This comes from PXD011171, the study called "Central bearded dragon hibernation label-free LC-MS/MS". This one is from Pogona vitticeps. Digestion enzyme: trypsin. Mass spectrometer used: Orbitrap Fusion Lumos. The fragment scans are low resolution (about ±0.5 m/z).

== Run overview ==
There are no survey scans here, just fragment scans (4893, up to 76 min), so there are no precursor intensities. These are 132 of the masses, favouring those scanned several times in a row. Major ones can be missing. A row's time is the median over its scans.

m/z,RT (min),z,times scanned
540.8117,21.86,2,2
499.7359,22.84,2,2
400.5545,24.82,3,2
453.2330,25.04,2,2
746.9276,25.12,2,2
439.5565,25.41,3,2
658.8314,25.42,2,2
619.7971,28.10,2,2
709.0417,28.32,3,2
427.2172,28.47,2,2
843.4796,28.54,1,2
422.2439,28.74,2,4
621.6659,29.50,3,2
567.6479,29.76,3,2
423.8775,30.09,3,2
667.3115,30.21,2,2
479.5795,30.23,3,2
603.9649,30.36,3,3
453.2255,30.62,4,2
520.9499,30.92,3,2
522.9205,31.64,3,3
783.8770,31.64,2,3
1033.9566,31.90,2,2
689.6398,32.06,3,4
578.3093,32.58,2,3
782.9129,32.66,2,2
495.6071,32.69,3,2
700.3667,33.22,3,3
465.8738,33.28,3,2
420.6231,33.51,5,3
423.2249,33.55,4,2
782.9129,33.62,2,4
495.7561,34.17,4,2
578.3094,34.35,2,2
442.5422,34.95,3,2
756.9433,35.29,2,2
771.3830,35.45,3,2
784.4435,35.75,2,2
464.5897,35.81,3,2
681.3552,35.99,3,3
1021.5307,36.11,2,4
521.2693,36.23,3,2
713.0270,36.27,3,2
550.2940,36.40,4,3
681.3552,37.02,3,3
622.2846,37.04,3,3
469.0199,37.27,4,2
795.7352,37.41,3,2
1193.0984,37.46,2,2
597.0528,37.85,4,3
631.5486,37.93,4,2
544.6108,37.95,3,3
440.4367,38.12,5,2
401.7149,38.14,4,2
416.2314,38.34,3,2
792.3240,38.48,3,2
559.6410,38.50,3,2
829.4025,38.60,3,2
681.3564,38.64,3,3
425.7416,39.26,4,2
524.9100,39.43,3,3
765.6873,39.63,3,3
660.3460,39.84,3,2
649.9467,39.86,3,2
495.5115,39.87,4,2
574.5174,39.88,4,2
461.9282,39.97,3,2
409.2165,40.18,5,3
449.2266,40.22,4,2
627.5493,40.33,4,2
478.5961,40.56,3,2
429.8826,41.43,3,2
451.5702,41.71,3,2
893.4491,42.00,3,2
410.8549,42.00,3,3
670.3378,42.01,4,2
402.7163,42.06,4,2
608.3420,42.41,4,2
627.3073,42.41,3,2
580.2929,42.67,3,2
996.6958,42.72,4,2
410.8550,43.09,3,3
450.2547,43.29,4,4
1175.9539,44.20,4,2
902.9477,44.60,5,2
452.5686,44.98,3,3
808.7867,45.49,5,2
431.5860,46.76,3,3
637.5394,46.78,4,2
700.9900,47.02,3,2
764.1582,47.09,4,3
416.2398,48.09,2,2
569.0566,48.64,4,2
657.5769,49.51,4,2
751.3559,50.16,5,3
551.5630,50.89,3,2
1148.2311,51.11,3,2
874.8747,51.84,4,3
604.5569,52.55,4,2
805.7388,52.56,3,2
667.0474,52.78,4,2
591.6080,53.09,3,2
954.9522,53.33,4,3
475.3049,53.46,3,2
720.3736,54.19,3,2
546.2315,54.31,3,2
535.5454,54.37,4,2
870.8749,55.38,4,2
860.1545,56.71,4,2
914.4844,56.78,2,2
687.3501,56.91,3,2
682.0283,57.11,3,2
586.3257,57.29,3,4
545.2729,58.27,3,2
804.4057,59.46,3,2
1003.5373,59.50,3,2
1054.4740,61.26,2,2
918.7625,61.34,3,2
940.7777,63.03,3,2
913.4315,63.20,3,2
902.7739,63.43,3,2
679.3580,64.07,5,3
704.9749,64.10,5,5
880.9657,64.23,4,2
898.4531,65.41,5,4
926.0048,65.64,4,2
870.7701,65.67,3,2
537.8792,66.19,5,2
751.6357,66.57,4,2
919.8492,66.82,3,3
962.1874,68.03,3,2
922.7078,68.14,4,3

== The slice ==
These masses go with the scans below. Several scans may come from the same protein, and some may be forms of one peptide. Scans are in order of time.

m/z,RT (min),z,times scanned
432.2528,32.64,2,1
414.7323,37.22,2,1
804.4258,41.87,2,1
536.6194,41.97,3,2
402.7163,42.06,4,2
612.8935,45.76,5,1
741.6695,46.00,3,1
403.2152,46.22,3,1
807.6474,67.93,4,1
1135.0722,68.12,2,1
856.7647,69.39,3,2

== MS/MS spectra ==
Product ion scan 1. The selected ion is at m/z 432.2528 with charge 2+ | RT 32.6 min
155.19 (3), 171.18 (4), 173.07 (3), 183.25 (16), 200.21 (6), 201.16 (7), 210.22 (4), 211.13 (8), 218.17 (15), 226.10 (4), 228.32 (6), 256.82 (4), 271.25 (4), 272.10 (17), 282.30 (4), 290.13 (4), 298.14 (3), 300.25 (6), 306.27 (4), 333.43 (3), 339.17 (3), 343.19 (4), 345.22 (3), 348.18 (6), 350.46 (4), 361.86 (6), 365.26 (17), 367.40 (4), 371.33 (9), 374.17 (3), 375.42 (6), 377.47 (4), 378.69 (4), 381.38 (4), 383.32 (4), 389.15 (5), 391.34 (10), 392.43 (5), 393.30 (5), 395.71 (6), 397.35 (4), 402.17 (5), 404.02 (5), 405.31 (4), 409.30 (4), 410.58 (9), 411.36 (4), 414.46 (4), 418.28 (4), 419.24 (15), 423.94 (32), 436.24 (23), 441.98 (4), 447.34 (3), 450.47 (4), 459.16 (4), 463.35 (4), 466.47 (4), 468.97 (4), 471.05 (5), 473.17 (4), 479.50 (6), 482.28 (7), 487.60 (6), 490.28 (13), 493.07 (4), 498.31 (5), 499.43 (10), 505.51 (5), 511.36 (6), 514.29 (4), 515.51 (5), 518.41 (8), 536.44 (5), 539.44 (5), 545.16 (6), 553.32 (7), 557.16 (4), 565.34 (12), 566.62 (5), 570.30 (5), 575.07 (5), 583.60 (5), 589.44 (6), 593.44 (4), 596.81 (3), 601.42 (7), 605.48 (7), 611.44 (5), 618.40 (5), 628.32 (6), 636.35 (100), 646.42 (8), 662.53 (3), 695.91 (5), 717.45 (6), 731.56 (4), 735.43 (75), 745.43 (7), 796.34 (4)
Ions assigned: 636.35 y6, 735.43 y7, 436.24 y4, 365.26 y3, 419.24 y4-NH3, 218.17 y2, 565.34 y5, 499.43 b5, 646.42 b6, 211.13 b2-NH3, 201.16 y2-NH3, 482.28 b5-NH3, 282.30 b3-NH3, 271.25 a3, 210.22 b2-H2O
Suggested sequence: KVAEAFAK, 99%
Protein: Glycerol-3-phosphate dehydrogenase [NAD(+)] (GPD1, A0A6J0SY60)

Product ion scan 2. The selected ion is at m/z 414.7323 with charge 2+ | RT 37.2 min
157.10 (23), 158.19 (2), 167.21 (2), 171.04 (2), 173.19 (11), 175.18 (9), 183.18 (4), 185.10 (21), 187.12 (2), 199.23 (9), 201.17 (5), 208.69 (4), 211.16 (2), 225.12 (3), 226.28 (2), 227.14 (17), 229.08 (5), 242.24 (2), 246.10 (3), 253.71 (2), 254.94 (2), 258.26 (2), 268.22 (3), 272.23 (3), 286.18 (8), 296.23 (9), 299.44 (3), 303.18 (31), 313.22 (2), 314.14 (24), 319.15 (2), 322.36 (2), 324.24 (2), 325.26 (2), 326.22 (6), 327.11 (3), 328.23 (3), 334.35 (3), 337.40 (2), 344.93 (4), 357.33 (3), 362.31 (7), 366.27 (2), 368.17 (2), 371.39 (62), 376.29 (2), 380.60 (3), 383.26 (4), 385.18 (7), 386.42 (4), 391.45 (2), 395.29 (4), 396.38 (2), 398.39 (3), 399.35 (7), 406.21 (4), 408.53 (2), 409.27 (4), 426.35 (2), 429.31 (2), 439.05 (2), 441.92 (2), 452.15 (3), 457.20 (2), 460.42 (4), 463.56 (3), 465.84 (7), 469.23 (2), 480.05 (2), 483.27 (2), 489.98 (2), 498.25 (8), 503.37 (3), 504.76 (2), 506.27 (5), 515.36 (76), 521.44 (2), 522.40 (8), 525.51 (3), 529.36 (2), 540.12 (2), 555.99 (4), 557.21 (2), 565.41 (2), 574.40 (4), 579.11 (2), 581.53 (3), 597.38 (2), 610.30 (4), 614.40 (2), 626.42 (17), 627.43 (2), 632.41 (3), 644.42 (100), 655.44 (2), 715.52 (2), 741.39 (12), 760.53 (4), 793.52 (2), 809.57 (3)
Ions assigned: 644.42 y6, 515.36 y5, 371.39 y7 2+, 303.18 y3, 314.14 b3, 157.10 a2 or y1-H2O, 185.10 b2, 626.42 y6-H2O, 741.39 y7, 296.23 b3-H2O, 175.18 y1, 395.29 b4-H2O, 246.10 y2
Suggested sequence: SPEVLGAR, 95%
Protein: Glutamate receptor (LOC110088229, A0A6J0V3G7)

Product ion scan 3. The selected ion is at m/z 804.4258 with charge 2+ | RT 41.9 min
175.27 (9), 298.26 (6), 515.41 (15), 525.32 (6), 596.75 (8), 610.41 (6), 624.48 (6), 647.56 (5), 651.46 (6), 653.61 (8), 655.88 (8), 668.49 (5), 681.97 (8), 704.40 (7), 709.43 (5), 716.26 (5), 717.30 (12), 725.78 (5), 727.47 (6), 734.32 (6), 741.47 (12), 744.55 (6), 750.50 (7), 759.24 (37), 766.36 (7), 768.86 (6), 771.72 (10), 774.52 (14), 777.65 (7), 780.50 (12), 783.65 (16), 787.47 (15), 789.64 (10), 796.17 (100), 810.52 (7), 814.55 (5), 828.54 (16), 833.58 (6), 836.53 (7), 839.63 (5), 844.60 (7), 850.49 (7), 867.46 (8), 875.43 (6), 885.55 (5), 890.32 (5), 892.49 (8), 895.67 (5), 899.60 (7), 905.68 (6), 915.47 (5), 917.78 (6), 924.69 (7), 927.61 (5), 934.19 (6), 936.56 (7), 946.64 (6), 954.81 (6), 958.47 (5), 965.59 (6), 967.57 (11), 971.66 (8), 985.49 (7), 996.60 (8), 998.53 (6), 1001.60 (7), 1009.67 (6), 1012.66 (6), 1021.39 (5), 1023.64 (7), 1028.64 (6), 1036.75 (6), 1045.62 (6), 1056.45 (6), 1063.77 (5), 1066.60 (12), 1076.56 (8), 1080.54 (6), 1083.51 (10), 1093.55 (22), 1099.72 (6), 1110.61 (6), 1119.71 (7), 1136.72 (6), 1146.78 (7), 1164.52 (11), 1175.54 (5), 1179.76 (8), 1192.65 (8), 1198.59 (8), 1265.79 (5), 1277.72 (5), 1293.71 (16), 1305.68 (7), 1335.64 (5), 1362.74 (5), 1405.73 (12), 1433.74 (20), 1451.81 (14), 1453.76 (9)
Relative to scan 2, this peptide measures about 779.39 Da heavier. Shared peaks include that scan's y1, y5 and y7. Moved by the same mass: that scan's b3 to 1093.55 (b9 here).
Ions assigned: 1093.55 b9, 1433.74 b13, 1293.71 y12-NH3, 828.54 y8, 515.41 y5, 1066.60 y10-NH3, 741.47 y7, 780.50 b6, 967.57 y9-NH3, 1453.76 y13-NH3, 175.27 y1, 653.61 b11 2+, 655.88 y12 2+, 1179.76 y11-NH3, 1192.65 b10, 1076.56 b9-NH3, 867.46 b7, 810.52 y8-H2O, 1305.68 b11, 936.56 a8, 850.49 b7-NH3, 624.48 b5, 525.32 b4, 298.26 b2, 1175.54 b10-NH3, 1277.72 a11, 1362.74 b12
Suggested sequence: HC(+57.02)NLVRSPEVLGAR, 99%
Protein: Glutamate receptor (LOC110088229, A0A6J0V3G7)

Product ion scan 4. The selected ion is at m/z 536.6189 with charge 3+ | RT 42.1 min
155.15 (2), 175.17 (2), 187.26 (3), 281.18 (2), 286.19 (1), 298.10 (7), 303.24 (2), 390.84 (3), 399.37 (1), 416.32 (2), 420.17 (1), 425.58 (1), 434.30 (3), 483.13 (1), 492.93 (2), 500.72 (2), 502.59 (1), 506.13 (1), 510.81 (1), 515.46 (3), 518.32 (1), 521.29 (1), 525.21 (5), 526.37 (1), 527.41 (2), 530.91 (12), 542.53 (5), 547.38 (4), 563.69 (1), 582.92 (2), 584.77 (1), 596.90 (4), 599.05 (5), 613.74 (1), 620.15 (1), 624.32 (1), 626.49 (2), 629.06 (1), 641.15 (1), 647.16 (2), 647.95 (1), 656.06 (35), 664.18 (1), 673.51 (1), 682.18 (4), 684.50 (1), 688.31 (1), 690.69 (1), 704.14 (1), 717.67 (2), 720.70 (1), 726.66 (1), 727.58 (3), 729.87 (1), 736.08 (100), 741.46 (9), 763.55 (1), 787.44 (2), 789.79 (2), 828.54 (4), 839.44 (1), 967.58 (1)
The same neutral mass as scan 3, in a different charge state and at about the same time. The peaks in common include that scan's b2, b4, y1, y5, y7, y8 and y12 2+.
Ions assigned: 736.08 y13 2+, 656.06 y12 2+, 530.91 p-H2O 3+, 741.46 y7, 298.10 b2, 525.21 b4, 542.53 y10 2+, 599.05 y11 2+, 596.90 b10 2+, 828.54 y8, 547.38 b9 2+, 682.18 b12 2+, 515.46 y5, 434.30 b7 2+, 390.84 b6 2+, 492.93 y9 2+, 175.17 y1, 526.37 b4 iso1
Suggested sequence: HC(+57.02)NLVRSPEVLGAR, 99%
Protein: Glutamate receptor (LOC110088229, A0A6J0V3G7)

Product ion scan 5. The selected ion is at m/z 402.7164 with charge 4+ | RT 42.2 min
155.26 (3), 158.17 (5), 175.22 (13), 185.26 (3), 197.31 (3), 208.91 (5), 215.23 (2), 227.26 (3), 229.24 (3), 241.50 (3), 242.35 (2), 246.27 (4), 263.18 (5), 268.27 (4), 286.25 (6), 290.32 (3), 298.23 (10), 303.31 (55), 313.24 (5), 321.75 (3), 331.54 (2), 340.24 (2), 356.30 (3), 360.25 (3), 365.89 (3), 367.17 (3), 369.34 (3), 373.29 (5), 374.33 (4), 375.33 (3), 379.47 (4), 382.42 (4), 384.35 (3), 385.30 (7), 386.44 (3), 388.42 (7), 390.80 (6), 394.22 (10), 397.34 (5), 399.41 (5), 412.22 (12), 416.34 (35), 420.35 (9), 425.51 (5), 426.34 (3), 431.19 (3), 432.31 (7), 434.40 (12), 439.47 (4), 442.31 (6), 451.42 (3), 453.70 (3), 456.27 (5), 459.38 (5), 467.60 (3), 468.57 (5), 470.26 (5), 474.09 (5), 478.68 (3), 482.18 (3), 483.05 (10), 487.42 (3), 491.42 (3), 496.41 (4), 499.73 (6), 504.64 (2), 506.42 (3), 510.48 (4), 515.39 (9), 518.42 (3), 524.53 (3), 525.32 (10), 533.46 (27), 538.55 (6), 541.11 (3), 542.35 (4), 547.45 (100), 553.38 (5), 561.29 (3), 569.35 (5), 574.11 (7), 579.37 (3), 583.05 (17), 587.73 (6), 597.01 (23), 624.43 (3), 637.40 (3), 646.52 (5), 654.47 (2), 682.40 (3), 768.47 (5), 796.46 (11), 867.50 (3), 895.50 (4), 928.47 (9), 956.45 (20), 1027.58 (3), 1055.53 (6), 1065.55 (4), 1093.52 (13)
The same neutral mass as scan 3, in a different charge state and at about the same time. Shared peaks include that scan's b2, b4, b5, b7, b9, y1 and y5.
Ions assigned: 547.45 b9 2+, 303.31 y3, 416.34 y4, 533.46 y10-H2O 2+, 597.01 b10 2+, 1093.52 b9, 175.22 y1, 412.22 b3, 434.40 b7 2+, 298.23 b2, 483.05 b8 2+, 394.22 b3-H2O, 525.32 b4, 515.39 y5, 286.25 y3-NH3, 542.35 y10 2+, 246.27 y2, 229.24 y2-NH3, 867.50 b7, 624.43 b5
Suggested sequence: HC(+57.02)NLVRSPEVLGAR, 99%
Protein: Glutamate receptor (LOC110088229, A0A6J0V3G7)

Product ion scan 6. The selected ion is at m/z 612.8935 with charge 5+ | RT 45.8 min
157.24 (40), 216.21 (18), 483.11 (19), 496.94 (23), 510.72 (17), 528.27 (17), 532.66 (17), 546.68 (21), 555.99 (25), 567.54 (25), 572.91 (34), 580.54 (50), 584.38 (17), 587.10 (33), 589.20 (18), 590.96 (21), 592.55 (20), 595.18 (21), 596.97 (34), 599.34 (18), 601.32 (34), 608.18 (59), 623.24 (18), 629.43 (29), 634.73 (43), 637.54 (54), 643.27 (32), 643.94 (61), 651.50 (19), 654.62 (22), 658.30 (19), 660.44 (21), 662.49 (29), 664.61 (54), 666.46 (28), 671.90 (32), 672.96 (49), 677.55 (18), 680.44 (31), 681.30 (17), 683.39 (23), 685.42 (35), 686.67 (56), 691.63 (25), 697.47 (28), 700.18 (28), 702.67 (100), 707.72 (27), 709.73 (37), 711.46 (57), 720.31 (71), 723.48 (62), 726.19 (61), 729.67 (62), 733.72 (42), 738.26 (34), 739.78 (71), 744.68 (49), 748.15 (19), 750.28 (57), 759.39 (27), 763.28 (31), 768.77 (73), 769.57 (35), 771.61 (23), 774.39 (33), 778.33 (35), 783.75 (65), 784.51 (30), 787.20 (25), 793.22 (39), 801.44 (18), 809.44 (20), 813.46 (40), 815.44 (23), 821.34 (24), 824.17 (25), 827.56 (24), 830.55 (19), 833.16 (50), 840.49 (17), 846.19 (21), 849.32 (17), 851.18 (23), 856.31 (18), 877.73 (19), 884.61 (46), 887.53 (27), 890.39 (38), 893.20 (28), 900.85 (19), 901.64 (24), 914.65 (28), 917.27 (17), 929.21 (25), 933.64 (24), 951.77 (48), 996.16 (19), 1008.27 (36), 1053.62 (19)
Ions assigned: 768.77 y14 2+, 750.28 y20 3+, 664.61 y17 3+, 833.16 y15 2+, 813.46 b7, 157.24 a2, 890.39 y23 3+, 685.42 b6, 643.27 b17 3+ or y5-H2O, 914.65 y16 2+, 933.64 y8, 996.16 y17 2+, 1053.62 y18 2+
Suggested sequence: AIAHYEQAADYYKGEESNSSANKC(+57.02)LLK, 99%
Protein: Beta-soluble NSF attachment protein isoform X2 (LOC110078959, A0ABM5GN16)

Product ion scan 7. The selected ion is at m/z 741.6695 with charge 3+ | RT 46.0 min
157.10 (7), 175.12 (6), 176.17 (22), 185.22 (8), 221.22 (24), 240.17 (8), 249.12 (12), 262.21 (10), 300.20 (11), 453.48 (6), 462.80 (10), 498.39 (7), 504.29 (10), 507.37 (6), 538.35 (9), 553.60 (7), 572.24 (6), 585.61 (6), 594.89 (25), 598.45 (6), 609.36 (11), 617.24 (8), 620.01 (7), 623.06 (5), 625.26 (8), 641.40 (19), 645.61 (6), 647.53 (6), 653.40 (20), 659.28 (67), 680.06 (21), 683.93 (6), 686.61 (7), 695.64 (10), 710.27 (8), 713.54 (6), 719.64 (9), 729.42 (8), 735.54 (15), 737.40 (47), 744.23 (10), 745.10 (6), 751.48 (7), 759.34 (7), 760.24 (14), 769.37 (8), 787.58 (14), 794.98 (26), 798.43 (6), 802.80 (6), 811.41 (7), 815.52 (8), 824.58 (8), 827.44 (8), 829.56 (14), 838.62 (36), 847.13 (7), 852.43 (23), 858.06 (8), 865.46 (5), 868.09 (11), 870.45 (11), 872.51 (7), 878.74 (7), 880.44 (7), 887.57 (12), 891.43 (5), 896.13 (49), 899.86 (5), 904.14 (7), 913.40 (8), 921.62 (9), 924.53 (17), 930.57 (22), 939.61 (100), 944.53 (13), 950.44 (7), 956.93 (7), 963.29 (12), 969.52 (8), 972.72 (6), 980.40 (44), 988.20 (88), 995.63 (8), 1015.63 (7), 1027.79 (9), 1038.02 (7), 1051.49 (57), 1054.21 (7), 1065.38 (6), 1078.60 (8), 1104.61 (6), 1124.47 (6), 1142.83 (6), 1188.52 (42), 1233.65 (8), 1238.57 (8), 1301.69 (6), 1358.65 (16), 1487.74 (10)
Ions assigned: no ion series assigned
Suggested sequence: unknown

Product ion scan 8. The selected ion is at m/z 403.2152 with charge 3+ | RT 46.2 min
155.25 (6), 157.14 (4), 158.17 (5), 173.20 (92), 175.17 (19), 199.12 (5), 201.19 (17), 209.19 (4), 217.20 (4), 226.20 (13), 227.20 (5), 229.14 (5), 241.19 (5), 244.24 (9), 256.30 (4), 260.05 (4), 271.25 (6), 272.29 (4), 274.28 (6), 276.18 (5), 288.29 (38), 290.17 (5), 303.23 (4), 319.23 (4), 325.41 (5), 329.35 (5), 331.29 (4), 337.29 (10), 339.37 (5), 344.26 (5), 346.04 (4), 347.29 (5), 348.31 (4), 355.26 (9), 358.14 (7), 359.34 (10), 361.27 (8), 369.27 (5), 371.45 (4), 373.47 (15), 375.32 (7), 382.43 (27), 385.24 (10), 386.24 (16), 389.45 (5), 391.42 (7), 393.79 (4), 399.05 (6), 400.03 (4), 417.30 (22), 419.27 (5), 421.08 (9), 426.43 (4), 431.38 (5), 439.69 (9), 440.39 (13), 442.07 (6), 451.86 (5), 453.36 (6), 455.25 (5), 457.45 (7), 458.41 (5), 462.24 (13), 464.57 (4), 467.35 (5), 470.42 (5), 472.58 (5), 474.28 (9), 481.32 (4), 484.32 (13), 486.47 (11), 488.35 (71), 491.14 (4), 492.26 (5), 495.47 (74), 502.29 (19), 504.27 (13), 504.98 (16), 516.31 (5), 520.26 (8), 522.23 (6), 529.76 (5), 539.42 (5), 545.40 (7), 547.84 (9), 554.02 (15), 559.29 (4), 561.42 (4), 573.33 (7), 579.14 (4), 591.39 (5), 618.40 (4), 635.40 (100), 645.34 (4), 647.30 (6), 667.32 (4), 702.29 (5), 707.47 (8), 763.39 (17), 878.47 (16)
Ions assigned: 635.40 y5, 173.20 a2, 495.47 y8-H2O 2+, 488.35 y4, 288.29 y2, 382.43 y6 2+, 417.30 y3, 175.17 y1, 201.19 b2, 878.47 y7, 554.02 y9 2+, 504.27 y8 2+, 439.69 y7 2+, 573.33 b5
Suggested sequence: TVEDKFAELR, 99%
Protein: Spectrin beta chain (SPTBN2, A0ABM5F3V8)

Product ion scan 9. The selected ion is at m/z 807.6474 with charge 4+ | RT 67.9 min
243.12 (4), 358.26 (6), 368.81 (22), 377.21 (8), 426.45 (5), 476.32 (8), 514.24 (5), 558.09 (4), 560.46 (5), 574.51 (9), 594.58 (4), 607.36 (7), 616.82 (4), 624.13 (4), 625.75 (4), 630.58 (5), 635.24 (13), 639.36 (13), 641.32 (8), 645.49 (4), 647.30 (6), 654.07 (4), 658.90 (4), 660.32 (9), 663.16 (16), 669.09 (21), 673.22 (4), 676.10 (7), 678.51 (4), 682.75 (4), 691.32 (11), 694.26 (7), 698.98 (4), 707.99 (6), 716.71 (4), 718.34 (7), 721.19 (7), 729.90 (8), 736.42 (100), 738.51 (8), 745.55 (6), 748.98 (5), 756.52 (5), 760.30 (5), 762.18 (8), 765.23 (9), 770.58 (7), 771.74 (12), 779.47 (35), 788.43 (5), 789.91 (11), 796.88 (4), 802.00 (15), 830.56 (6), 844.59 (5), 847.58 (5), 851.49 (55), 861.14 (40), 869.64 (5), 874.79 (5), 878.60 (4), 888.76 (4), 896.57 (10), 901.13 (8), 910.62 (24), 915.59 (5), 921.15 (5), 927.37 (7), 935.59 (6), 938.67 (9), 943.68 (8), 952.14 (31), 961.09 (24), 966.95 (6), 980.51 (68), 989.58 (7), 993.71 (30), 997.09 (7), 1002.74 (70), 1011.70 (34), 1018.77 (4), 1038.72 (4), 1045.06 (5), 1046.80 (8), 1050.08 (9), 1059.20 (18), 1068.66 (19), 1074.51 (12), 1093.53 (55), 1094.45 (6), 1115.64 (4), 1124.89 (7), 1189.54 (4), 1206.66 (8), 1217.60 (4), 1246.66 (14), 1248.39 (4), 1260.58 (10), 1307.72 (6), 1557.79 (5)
Ions assigned: 736.42 y6, 1002.74 b19-H2O 2+, 980.51 y8, 1093.53 y9, 851.49 y7, 861.14 b16 2+, 779.47 b15 2+, 1011.70 b19 2+, 952.14 b18-H2O 2+, 910.62 b17 2+, 961.09 b18 2+, 368.81 y6 2+, 1059.20 b20-H2O 2+, 1246.66 b23 2+, 639.36 y5, 1074.51 b11, 1260.58 b12, 574.51 b16 3+, 660.32 b6, 729.90 b14 2+, 1206.66 y10, 476.32 y4, 377.21 y3, 1094.45 y9 iso1, 1307.72 y11, 1557.79 b15
Suggested sequence: DSDSVRGGGKDWPTVYVTTILEDPYVMAR, 99%
Protein: Glutamate receptor (LOC110088229, A0A6J0V3G7)

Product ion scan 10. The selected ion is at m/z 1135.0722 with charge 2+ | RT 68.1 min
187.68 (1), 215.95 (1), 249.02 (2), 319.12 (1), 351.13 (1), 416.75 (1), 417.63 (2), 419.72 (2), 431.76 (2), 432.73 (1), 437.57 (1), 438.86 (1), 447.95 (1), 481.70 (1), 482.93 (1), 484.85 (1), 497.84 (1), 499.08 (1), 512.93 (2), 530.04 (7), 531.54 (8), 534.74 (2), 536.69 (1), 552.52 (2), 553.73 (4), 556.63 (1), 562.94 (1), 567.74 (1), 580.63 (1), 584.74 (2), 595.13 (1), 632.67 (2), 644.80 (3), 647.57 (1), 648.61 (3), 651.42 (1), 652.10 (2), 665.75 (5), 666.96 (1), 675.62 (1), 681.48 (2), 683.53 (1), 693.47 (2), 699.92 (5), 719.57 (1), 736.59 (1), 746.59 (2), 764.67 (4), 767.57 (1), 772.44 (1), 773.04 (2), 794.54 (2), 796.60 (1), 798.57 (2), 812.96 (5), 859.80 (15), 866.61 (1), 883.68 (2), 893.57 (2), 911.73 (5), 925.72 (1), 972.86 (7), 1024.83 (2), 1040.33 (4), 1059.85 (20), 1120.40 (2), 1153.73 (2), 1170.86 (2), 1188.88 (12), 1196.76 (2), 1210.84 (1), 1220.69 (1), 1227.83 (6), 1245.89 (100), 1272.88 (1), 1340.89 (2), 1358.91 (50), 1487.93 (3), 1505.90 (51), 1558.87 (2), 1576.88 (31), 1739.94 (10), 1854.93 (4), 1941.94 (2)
Ions assigned: 1245.89 y12, 1505.90 y14, 1358.91 y13, 1576.88 y15, 1059.85 y10, 859.80 y8, 1188.88 y11, 1739.94 y16, 972.86 y9, 1227.83 y12-H2O, 911.73 b8, 665.75 a6, 764.67 b7, 1854.93 y17, 644.80 y6, 1487.93 y14-H2O, 1340.89 y13-H2O, 1024.83 b9
Suggested sequence: VLDSDYAFIGESISQDLAVAR, 99%
Protein: Glutamate receptor (LOC110088229, A0A6J0V3G7)

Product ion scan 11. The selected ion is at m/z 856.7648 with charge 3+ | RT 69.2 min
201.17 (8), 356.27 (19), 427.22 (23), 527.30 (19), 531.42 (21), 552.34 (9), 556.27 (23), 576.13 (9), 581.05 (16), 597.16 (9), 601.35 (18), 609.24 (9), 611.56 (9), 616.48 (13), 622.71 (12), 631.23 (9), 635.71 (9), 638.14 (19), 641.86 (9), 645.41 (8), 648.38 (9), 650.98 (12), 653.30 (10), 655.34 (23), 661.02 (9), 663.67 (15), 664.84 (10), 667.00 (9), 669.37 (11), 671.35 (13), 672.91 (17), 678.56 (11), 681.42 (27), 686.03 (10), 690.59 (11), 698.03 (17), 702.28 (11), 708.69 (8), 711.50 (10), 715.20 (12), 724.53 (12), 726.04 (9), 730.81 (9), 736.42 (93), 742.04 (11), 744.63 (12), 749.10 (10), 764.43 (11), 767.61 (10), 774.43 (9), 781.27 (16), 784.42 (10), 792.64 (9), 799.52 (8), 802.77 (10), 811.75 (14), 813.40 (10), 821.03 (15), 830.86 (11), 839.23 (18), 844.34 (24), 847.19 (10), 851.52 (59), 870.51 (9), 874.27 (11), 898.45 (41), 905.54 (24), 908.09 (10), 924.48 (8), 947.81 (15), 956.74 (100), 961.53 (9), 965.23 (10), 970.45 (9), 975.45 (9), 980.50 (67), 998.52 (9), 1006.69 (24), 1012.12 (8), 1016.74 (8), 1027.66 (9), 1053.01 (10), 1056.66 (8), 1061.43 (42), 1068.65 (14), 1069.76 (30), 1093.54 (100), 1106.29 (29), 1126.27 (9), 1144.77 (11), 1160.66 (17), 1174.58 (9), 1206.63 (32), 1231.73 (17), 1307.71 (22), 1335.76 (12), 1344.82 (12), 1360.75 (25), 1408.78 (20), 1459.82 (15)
Against scan 9, the neutral mass is about 659.29 Da lighter. The peaks in common include that scan's y6, y7, y8, y9, y10 and y11. Moved by the same mass, divided by the ion's charge: scan 9's b12 to 601.35 (b6 here), b15 to 898.45 (b9 here), b16 2+ to 531.42 (b10 2+ here), b17 2+ to 581.05 (b11 2+ here).
Ions assigned: 956.74 b18-H2O 2+, 1093.54 y9, 736.42 y6, 980.50 y8, 851.52 y7, 1061.43 b10, 898.45 b9, 1206.63 y10, 1307.71 y11, 531.42 b10 2+, 1408.78 y12, 601.35 b6, 1160.66 b11, 581.05 b11 2+, 908.09 b17-H2O 2+, 870.51 a9
Suggested sequence: GGGKDWPTVYVTTILEDPYVMAR, 99%
Protein: Glutamate receptor (LOC110088229, A0A6J0V3G7)

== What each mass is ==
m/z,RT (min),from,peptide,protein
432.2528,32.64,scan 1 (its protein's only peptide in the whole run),KVAEAFAK,GPD1 (rests on one peptide)
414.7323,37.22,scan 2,SPEVLGAR,Glutamate receptor (A0A6J0V3G7)
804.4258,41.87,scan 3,HC(+57.02)NLVRSPEVLGAR,Glutamate receptor (A0A6J0V3G7)
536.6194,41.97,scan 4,HC(+57.02)NLVRSPEVLGAR,Glutamate receptor (A0A6J0V3G7)
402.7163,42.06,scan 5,HC(+57.02)NLVRSPEVLGAR,Glutamate receptor (A0A6J0V3G7)
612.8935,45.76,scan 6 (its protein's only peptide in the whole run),AIAHYEQAADYYKGEESNSSANKC(+57.02)LLK,Beta-soluble NSF attachment protein isoform X2 (A0ABM5GN16) (rests on one peptide)
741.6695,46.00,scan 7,unlabelled,-
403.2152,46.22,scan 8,TVEDKFAELR,SPTBN2
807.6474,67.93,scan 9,DSDSVRGGGKDWPTVYVTTILEDPYVMAR,Glutamate receptor (A0A6J0V3G7)
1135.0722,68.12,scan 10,VLDSDYAFIGESISQDLAVAR,Glutamate receptor (A0A6J0V3G7)
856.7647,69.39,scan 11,GGGKDWPTVYVTTILEDPYVMAR,Glutamate receptor (A0A6J0V3G7)

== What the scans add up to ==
- Scans 2, 3, 4, 5, 9, 10 and 11: 5 peptides of Glutamate receptor (LOC110088229, A0A6J0V3G7). These scans cover residues 36-64 and 328-362 of its 484 residues.